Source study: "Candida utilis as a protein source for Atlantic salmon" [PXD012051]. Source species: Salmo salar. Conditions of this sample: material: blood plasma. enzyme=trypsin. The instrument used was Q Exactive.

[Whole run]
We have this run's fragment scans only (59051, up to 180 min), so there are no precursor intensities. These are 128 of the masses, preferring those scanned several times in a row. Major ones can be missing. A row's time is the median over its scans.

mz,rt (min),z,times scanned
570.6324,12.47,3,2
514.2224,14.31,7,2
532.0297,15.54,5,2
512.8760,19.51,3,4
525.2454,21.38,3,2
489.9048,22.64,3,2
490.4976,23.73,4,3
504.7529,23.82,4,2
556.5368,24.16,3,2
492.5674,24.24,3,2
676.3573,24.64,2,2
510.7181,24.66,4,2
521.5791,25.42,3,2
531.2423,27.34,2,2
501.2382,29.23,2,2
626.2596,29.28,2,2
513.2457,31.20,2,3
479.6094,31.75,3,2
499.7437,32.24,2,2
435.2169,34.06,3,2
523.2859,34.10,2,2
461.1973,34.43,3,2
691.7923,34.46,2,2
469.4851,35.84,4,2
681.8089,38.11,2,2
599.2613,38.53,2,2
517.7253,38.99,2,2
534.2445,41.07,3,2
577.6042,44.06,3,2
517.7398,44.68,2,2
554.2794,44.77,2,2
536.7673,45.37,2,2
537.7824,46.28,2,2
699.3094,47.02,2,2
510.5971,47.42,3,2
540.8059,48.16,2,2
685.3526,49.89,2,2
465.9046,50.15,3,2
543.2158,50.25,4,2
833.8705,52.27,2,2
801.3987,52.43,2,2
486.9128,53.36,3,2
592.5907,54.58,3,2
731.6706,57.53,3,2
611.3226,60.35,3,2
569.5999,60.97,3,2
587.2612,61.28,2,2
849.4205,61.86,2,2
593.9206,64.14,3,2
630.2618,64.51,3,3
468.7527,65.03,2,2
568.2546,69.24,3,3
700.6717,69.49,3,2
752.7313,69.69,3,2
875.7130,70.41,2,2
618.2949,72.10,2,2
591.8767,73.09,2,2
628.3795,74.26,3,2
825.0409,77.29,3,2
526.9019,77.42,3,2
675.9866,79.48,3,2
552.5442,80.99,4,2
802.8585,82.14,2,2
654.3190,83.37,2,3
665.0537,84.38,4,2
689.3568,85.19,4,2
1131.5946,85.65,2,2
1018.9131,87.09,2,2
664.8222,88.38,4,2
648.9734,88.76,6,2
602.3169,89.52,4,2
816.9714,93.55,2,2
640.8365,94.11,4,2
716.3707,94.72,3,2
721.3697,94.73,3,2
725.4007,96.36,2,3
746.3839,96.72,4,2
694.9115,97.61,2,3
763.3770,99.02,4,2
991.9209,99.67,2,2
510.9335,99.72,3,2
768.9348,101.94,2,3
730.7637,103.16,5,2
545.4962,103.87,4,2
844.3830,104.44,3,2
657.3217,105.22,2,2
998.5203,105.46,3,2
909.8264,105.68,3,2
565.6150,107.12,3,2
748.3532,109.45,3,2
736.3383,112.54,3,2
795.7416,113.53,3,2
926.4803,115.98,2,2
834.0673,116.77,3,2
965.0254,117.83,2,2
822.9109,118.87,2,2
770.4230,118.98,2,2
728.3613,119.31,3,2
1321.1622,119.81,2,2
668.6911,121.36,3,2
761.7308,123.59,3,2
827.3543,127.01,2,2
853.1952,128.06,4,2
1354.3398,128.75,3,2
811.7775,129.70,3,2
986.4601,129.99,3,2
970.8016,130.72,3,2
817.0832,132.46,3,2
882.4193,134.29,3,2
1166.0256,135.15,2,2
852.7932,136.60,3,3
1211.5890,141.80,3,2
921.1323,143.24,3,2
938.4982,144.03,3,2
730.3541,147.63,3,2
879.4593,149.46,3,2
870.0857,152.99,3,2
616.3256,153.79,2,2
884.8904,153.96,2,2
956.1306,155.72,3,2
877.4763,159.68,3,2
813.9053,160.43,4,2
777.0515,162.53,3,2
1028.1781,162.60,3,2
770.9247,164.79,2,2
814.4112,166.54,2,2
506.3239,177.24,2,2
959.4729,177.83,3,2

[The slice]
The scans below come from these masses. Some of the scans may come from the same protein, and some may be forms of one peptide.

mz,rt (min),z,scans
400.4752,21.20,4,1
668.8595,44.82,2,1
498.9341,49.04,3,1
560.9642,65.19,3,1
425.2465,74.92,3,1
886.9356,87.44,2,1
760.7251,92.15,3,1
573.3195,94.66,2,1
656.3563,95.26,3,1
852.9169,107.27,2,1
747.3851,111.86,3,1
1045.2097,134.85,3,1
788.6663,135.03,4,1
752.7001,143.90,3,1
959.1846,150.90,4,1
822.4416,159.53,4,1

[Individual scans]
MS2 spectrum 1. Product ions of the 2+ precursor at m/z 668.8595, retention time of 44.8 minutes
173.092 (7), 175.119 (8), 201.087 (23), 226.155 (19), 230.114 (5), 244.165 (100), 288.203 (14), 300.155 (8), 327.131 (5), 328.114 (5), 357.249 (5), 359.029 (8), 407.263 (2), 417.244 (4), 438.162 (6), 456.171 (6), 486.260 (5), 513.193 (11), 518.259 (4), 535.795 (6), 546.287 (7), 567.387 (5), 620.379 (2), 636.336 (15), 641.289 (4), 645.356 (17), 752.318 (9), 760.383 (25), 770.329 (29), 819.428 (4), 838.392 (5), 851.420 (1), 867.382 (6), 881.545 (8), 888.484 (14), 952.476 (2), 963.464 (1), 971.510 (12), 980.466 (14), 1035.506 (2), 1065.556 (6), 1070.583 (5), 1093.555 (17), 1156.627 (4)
Peak assignments: y2 (244.165), y3 (357.249), y5 (567.387), y8 (881.545), b3 (328.114), b4 (456.171), b5 (513.193), b6 (641.289), b7 (770.329), b8 (867.382), b9 (980.466), b10 (1093.555), y2-H2O (226.155), b4-H2O (438.162), b7-H2O (752.318), a9 (952.476), a10 (1065.556), internal TQ (230.114)
Top hit: [-17.0265]-QDTQGKEPIIPK [firm]
Likely co-fragmented peptide: AEVM[+15.9949]KDVEELR (2+, m/z 667.84): y1 (175.119), b2 (201.087), y2 (288.203), b3 (300.155), y3 (417.244), y4 (546.287), y5 (645.356), y6 (760.383), y8 (1035.506)

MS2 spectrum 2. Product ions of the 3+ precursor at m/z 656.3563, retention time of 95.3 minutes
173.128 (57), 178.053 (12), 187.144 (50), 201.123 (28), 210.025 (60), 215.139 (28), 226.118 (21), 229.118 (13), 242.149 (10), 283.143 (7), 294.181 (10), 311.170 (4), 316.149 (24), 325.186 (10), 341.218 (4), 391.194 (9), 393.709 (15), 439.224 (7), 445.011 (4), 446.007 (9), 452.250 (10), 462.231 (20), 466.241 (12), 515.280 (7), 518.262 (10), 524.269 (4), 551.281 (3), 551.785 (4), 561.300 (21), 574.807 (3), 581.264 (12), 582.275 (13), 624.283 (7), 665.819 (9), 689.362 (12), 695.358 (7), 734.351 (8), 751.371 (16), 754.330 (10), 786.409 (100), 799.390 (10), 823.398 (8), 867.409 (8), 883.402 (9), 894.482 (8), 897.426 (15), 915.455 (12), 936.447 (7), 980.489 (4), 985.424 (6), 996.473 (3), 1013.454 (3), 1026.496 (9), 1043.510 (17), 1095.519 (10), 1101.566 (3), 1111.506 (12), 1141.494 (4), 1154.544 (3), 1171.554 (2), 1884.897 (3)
Peak assignments: y3 (391.194), y4 (462.231), y5 (561.300), y6 (689.362), y7 (786.409), y7²⁺ (393.709), y8 (915.455), y9 (1043.510), b2 (215.139), y9-NH3 (1026.496), y10-NH3 (1154.544), a2 (187.144), internal LGA (242.149), internal PQV (325.186), internal LNL (341.218)
Top hit: TLLGALNLQQEPQVATDR [firm]

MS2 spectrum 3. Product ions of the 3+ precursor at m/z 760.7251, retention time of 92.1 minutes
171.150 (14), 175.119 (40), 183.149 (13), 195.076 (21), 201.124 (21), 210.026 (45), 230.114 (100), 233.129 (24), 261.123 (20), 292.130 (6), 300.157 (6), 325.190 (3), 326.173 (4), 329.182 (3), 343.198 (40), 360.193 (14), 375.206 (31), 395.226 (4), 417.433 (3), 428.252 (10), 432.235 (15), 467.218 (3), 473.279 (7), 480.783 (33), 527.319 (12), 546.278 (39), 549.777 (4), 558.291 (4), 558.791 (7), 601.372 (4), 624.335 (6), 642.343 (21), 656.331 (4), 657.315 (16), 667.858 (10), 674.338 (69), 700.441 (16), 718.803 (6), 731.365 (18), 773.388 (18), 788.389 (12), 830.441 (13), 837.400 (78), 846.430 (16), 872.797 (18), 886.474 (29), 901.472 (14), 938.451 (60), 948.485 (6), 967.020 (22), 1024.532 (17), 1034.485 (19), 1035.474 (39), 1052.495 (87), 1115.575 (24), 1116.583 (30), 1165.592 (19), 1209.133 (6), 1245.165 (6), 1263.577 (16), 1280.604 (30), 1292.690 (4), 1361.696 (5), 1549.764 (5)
Peak assignments: y1 (175.119), y3 (432.235), y4 (546.278), y5 (674.338), y6 (837.400), y7 (938.451), y8 (1052.495), y9 (1165.592), y10 (1280.604), y13 (1549.764), b2 (230.114), b3 (343.198), b6 (731.365), b7 (788.389), b8 (901.472), b10 (1115.575), b10²⁺ (558.291), y5-NH3 (657.315), y8-H2O (1034.485), y8-NH3 (1035.474), y10-NH3 (1263.577), b3-H2O (325.190), b3-NH3 (326.173), b10-NH3²⁺ (549.777), internal YQ (292.130), internal EGL (300.157), internal INT (329.182), internal KEGL (428.252), b10 isotope (1116.583)
Top hit: TQIMKEGLVDINTYQNWAR [good]

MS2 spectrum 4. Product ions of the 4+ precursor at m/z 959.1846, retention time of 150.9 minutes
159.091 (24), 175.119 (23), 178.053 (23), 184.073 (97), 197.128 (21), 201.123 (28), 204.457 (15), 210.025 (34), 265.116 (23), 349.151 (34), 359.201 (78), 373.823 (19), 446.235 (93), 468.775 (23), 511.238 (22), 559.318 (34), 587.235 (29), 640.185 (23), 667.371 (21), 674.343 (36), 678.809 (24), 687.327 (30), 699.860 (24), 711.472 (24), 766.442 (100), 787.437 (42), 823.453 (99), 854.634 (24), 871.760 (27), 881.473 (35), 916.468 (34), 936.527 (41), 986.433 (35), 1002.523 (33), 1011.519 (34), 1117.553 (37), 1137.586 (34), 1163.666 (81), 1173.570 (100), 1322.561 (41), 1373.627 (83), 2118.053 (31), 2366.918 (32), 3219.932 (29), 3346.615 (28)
Peak assignments: y1 (175.119), y3 (359.201), y4 (446.235), y5 (559.318), y6 (674.343), y7 (787.437), y9 (1002.523), y12 (1373.627), y12²⁺ (687.327), b5 (587.235), b8 (986.433), y12-NH3²⁺ (678.809), a2 (201.123), imm W (159.091)
Top hit: DLGWDNWVIYPESFTYVQC[+57.0215]SPC[+57.0215]NSQLDLSPSR [good]

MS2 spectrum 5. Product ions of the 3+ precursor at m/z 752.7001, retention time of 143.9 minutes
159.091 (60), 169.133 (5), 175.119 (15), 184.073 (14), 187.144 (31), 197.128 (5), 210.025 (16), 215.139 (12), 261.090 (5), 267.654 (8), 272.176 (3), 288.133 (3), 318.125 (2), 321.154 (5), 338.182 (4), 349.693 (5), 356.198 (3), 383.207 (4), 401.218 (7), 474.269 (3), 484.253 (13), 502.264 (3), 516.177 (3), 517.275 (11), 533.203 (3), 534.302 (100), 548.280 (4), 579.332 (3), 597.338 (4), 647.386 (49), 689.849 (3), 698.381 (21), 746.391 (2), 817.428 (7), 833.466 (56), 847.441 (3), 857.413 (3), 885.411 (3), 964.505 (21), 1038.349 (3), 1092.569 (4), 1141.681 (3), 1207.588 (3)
Peak assignments: y1 (175.119), y2 (338.182), y4 (534.302), y4²⁺ (267.654), y5 (647.386), y6 (833.466), y7 (964.505), y8 (1092.569), y9 (1207.588), b2 (215.139), b3 (401.218), b4 (502.264), y2-NH3 (321.154), y4-NH3 (517.275), b2-H2O (197.128), b3-H2O (383.207), b4-H2O (484.253), b5-H2O (597.338), a2 (187.144), a4 (474.269), internal WT (288.133), internal MW (318.125), imm W (159.091)
Top hit: TLWTIM[+15.9949]EGTDQMWLPVYR [firm]

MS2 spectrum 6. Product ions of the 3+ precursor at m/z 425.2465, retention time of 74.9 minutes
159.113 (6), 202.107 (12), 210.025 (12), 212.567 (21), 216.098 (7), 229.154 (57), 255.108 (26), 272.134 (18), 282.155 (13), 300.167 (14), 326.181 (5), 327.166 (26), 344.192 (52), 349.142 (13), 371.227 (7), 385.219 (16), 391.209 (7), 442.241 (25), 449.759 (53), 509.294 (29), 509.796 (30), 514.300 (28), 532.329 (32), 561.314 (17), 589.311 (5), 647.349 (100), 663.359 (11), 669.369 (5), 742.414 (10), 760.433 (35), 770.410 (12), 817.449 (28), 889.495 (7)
Peak assignments: y2 (229.154), y4 (532.329), y5 (647.349), y6 (760.433), y7 (817.449), b3 (344.192), b5 (514.300), b7 (742.414), b8²⁺ (449.759), b3-H2O (326.181), b3-NH3 (327.166), internal TN (216.098), internal DR (272.134), internal LDR (385.219), internal GLDR (442.241)
Top hit: KTNLGLDRFPI [firm]

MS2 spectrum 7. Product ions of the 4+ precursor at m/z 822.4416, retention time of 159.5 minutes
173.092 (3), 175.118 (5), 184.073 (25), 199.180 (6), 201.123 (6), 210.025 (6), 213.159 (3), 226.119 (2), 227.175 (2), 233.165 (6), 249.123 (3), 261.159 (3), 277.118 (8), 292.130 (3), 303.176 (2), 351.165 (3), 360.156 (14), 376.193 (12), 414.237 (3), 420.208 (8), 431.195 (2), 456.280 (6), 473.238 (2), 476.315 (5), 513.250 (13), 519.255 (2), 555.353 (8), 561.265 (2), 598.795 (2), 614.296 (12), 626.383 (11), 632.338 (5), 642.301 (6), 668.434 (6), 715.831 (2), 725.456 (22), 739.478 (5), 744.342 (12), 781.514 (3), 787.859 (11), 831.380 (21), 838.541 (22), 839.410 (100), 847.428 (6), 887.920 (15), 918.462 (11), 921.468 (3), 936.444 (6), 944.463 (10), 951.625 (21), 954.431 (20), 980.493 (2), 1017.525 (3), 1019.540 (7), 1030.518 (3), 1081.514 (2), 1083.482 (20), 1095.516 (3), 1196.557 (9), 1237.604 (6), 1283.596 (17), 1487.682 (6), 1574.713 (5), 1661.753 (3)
Peak assignments: y1 (175.118), y3 (376.193), y4 (513.250), y5 (614.296), y7 (839.410), y7²⁺ (420.208), y8 (954.431), b4 (414.237), b6 (626.383), b7 (739.478), internal SGF (292.130), internal VKDL (456.280)
Top hit: AVKDLVILLFETALLSSGFSLDDPQTHSNR [good]

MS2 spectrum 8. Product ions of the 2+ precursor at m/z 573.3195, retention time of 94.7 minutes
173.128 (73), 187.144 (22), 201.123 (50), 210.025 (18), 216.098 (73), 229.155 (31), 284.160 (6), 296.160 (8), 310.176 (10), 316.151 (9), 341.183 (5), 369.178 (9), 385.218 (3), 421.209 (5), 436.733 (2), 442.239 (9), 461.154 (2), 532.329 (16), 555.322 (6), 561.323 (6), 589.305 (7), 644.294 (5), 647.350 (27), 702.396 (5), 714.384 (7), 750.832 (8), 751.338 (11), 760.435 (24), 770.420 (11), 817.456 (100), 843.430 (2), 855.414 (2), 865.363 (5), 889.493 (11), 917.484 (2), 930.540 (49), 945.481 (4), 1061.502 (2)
Compared with scan 6, this peptide measures about 128.09 Da lighter. The peaks in common include scan 6's y2, y4, y5, y6 and y7. Shifted by that mass: scan 6's b3 to 216.098 (b2 here).
Peak assignments: y2 (229.155), y4 (532.329), y5 (647.350), y6 (760.435), y7 (817.456), y8 (930.540), b2 (216.098), b7 (770.420), b8 (917.484), b4-NH3 (369.178), a8 (889.493), internal LDR (385.218), internal GLDR (442.239)
Top hit: TNLGLDRFPI [firm]

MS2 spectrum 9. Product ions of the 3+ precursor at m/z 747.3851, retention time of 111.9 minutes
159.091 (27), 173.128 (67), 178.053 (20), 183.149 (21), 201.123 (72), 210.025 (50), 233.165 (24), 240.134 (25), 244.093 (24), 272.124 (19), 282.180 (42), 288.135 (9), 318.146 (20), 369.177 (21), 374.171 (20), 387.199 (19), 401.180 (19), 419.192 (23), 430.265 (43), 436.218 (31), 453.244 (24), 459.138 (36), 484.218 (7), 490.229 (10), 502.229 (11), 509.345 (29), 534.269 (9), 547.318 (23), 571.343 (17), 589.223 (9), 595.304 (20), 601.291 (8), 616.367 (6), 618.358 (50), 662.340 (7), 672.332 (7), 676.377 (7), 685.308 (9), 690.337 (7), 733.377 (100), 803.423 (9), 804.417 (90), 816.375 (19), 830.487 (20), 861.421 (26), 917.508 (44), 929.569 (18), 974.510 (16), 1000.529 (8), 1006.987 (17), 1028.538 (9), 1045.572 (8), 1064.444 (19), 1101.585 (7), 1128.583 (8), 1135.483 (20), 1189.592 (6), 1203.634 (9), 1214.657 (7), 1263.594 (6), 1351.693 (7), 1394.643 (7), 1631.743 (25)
Peak assignments: no assignments
Top hit: unknown

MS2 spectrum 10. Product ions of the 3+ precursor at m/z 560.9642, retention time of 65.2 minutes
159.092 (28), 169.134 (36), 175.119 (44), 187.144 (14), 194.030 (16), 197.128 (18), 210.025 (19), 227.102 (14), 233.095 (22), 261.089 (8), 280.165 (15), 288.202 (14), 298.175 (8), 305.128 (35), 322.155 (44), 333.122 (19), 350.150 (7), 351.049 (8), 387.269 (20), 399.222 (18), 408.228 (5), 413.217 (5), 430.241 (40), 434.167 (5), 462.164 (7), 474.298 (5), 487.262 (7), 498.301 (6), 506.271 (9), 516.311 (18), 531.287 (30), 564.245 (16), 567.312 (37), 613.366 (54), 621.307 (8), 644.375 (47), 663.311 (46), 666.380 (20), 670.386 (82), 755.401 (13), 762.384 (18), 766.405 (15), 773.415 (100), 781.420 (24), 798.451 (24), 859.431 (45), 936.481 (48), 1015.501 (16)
Peak assignments: y1 (175.119), y2 (288.202), y3 (387.269), y4 (516.311), y5 (613.366), y6 (670.386), y7 (798.451), y9 (1015.501), b3 (298.175), b4 (399.222), b6 (567.312), b7 (666.380), y4-H2O (498.301), y7-NH3 (781.420), b3-H2O (280.165)
Top hit: TPVTPAVGC[+57.0215]QGPEVLR [firm]

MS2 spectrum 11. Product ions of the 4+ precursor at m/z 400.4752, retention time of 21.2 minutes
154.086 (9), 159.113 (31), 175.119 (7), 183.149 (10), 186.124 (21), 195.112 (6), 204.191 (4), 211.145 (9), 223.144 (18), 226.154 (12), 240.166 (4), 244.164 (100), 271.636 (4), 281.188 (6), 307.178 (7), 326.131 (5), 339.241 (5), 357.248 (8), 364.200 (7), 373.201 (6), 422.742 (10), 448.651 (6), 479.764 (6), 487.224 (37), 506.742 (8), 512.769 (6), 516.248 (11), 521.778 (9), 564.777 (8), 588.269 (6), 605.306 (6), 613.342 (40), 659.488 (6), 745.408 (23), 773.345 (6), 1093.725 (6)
Peak assignments: y2 (244.164), y3 (357.248), y11²⁺ (613.342), b4 (487.224), b5 (588.269), b7 (773.345), y2-H2O (226.154), b9-H2O²⁺ (506.742), internal PI-CO (183.149), internal GK (186.124), internal PI (211.145)
Top hit: SRQDTQGKEPIIPK at M+2 [good]

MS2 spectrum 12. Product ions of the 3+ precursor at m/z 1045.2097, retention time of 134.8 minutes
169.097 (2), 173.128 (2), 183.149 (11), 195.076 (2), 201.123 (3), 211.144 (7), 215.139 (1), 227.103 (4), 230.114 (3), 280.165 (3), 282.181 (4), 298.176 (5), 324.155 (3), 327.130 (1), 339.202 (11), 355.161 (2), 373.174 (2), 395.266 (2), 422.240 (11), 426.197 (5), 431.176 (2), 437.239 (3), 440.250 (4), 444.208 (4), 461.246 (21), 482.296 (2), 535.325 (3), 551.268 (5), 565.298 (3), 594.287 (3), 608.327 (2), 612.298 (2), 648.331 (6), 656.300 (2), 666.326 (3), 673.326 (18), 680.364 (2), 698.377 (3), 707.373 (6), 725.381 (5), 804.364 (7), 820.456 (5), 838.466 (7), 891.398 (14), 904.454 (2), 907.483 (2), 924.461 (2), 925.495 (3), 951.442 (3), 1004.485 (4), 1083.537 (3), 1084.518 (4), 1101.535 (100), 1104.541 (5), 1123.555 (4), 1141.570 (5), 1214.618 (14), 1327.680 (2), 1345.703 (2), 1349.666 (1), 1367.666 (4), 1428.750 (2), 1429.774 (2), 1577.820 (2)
Peak assignments: y4 (461.246), y6 (673.326), y7 (804.364), y8 (891.398), y9 (1004.485), y10 (1101.535), y10²⁺ (551.268), y11 (1214.618), y13 (1428.750), y25²⁺ (1345.703), b2 (201.123), b4 (373.174), b5 (444.208), b7 (612.298), b8 (725.381), b9 (838.466), b10 (925.495), b12 (1141.570), b14 (1367.666), y6-NH3 (656.300), y10-NH3 (1084.518), b4-H2O (355.161), b5-H2O (426.197), b7-H2O (594.287), b8-H2O (707.373), b9-H2O (820.456), b10-H2O (907.483), b12-H2O (1123.555), b14-H2O (1349.666), a2 (173.128), internal AP (169.097), internal PI-CO (183.149), internal PI (211.144), internal TL (215.139), internal EP (227.103), internal QT (230.114), internal PLS-H2O (280.165), internal PAL (282.181), internal PLS (298.176), internal PEP (324.155), internal PIQ (339.202), internal PALL (395.266), internal PEPI (437.239), internal PIQT (440.250), internal PALLS (482.296), internal PEPIQ (565.298)
Top hit: TVGDAPALLSSEPEPIQTLIPLSMPDANTR [firm]

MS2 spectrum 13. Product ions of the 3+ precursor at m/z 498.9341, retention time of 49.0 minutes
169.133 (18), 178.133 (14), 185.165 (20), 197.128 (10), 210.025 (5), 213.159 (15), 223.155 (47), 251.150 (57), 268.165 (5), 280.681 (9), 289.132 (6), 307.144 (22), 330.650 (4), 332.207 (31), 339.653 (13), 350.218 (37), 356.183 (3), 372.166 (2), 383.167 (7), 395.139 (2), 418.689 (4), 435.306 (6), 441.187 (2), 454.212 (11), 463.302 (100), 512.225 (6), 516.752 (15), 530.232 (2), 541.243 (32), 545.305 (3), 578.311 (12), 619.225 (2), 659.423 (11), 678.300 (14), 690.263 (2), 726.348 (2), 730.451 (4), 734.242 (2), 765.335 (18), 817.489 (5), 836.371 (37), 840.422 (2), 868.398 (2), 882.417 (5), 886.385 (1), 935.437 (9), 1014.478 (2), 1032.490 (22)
Peak assignments: y2 (307.144), y3 (454.212), y4 (541.243), y5 (678.300), y5²⁺ (339.653), y6 (765.335), y6²⁺ (383.167), y7 (836.371), y7²⁺ (418.689), y8 (935.437), y9 (1032.490), y9²⁺ (516.752), b2 (251.150), b3 (350.218), b4 (463.302), b5²⁺ (280.681), b6 (659.423), b7 (730.451), b8 (817.489), y2-H2O (289.132), y5-H2O²⁺ (330.650), y9-H2O (1014.478), b3-H2O (332.207), a2 (223.155), a4 (435.306), internal PV-CO (169.133), internal LV-CO (185.165), internal PV (197.128), internal LV (213.159), internal PVA (268.165), internal HSF (372.166), internal SFC[+57.0215] (395.139)
Top hit: HLVLPVASHSFC[+57.0215]K [firm]

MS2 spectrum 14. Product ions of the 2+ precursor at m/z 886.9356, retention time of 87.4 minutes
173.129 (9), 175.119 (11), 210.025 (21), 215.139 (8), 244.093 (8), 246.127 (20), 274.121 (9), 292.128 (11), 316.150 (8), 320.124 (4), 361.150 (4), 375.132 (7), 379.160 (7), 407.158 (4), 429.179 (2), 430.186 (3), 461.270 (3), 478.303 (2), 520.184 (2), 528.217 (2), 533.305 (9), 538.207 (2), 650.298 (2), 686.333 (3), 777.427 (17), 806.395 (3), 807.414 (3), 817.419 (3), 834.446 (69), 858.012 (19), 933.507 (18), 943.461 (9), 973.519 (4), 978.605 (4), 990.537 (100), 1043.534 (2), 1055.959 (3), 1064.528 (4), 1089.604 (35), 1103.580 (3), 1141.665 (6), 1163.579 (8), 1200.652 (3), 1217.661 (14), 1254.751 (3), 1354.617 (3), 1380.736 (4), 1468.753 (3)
Peak assignments: y1 (175.119), y5 (533.305), y7 (777.427), y8 (834.446), y9 (933.507), y10 (990.537), y11 (1089.604), y12 (1217.661), y13 (1380.736), y8-NH3 (817.419), b4-H2O (375.132), internal IT (215.139), internal YQ (292.128), internal SYQ-H2O (361.150), internal SYQ (379.160)
Top hit: MSSSYQVGVGPFGSITR [firm]

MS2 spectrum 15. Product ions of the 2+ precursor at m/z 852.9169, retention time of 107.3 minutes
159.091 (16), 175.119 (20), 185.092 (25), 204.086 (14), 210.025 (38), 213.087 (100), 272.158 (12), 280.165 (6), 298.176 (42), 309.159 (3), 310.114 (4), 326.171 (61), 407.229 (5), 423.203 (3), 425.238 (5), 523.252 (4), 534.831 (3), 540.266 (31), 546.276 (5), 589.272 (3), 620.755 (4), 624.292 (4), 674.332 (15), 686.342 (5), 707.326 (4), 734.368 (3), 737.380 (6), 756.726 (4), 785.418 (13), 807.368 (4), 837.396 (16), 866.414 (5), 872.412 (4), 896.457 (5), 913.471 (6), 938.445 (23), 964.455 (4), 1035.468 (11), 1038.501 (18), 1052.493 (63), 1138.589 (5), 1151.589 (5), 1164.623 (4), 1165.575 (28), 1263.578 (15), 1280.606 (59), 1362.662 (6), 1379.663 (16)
Against scan 3, the neutral mass is about 575.33 Da lighter. The peaks in common include scan 3's y1, y4, y5, y6, y7, y8, y9 and y10.
Peak assignments: y1 (175.119), y4 (546.276), y5 (674.332), y6 (837.396), y7 (938.445), y8 (1052.493), y9 (1165.575), y10 (1280.606), y11 (1379.663), b2 (213.087), b3 (326.171), b4 (425.238), b5 (540.266), y8-NH3 (1035.468), y10-NH3 (1263.578), b4-H2O (407.229), a2 (185.092), a3 (298.176), imm W (159.091)
Top hit: [+26.0157]-EGLVDINTYQNWAR [good]

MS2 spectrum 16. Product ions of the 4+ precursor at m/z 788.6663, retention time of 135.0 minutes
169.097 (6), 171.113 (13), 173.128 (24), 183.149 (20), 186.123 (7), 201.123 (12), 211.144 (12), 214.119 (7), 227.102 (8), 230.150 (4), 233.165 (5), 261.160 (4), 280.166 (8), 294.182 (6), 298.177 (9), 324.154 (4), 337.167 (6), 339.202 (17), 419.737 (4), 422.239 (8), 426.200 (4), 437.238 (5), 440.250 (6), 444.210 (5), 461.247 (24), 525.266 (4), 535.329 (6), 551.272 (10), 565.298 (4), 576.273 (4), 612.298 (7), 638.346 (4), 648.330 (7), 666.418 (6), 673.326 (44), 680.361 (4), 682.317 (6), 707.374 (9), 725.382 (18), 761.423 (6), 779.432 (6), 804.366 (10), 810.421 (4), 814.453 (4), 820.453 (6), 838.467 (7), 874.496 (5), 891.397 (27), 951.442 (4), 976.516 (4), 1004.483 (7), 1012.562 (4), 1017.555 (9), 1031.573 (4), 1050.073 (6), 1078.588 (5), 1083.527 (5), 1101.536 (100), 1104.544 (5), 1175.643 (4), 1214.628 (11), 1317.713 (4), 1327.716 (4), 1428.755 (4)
Peak assignments: y4 (461.247), y5 (576.273), y6 (673.326), y6²⁺ (337.167), y7 (804.366), y8 (891.397), y9 (1004.483), y10 (1101.536), y10²⁺ (551.272), y11 (1214.628), y13 (1428.755), b2 (201.123), b5 (444.210), b7 (612.298), b8 (725.382), b9 (838.467), y10-H2O (1083.527), y20-NH3²⁺ (1104.544), b5-H2O (426.200), b8-H2O (707.374), b9-H2O (820.453), a2 (173.128), a3 (230.150), internal AP (169.097), internal PI-CO (183.149), internal PI (211.144), internal EP (227.102), internal PLS-H2O (280.166), internal PLS (298.177), internal PIQ (339.202), internal PIQT (440.250), internal PIQTLI (666.418)
Top hit: TVGDAPALLSSEP[+15.9949]EPIQTLIPLSMPDANTR at M+2 [tentative] / TVGDAPALLSSEPEP[+15.9949]IQTLIPLSMPDANTR at M+2 [tentative]

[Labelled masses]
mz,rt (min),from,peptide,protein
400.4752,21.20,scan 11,SRQDTQGKEPIIPK at M+2,Haptoglobin-like (A0A1S3R0A6)
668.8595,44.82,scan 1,[-17.0265]-QDTQGKEPIIPK,Haptoglobin-like (A0A1S3R0A6)
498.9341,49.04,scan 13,HLVLPVASHSFC[+57.0215]K,Haptoglobin-like (A0A1S3R0A6)
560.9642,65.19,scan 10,TPVTPAVGC[+57.0215]QGPEVLR,si:ch211-284e20.8
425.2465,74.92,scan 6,KTNLGLDRFPI,si:ch211-284e20.8
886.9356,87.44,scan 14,MSSSYQVGVGPFGSITR,Zona pellucida sperm-binding protein 4 (A0A1S3MLW1)
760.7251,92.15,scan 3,TQIMKEGLVDINTYQNWAR,Complement component C9 (A0A1S3LT49)
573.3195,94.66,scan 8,TNLGLDRFPI,si:ch211-284e20.8
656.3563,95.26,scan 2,TLLGALNLQQEPQVATDR,Dorsalin-1 (A0A1S3LUZ4)
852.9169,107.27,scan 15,[+26.0157]-EGLVDINTYQNWAR,Complement component C9 (A0A1S3LT49)
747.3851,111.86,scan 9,unlabelled,-
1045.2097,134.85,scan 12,TVGDAPALLSSEPEPIQTLIPLSMPDANTR,Complement component C9 (A0A1S3LT49)
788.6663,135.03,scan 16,TVGDAPALLSSEP[+15.9949]EPIQTLIPLSMPDANTR at M+2 (site uncertain),Complement component C9 (A0A1S3LT49)
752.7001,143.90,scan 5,TLWTIM[+15.9949]EGTDQMWLPVYR,Phosphoglycerate mutase (B5DGT9)
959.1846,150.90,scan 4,DLGWDNWVIYPESFTYVQC[+57.0215]SPC[+57.0215]NSQLDLSPSR,Dorsalin-1 (A0A1S3LUZ4)
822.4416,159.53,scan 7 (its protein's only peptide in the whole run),AVKDLVILLFETALLSSGFSLDDPQTHSNR,a variant or close relative of HS90A (rests on one peptide)

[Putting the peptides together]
- Scans 1, 11 and 13: 3 peptides of Haptoglobin-like (LOC106598822, A0A1S3R0A6). These scans cover residues 95-108 and 200-212 of its 316 residues.
- Scans 2 and 4: 2 peptides of Dorsalin-1 (LOC106568506, A0A1S3LUZ4). These scans cover residues 55-72 and 125-156 of its 217 residues.
- Scans 3, 12, 15 and 16: 3 peptides of Complement component C9 (c9, A0A1S3LT49). These scans cover residues 441-489 of its 602 residues.
- Scans 6, 8 and 10: 3 peptides of Fetuin-B isoform X1 (si:ch211-284e20.8, A0A1S3KKG9). These scans cover residues 20-35 and 352-362 of its 362 residues.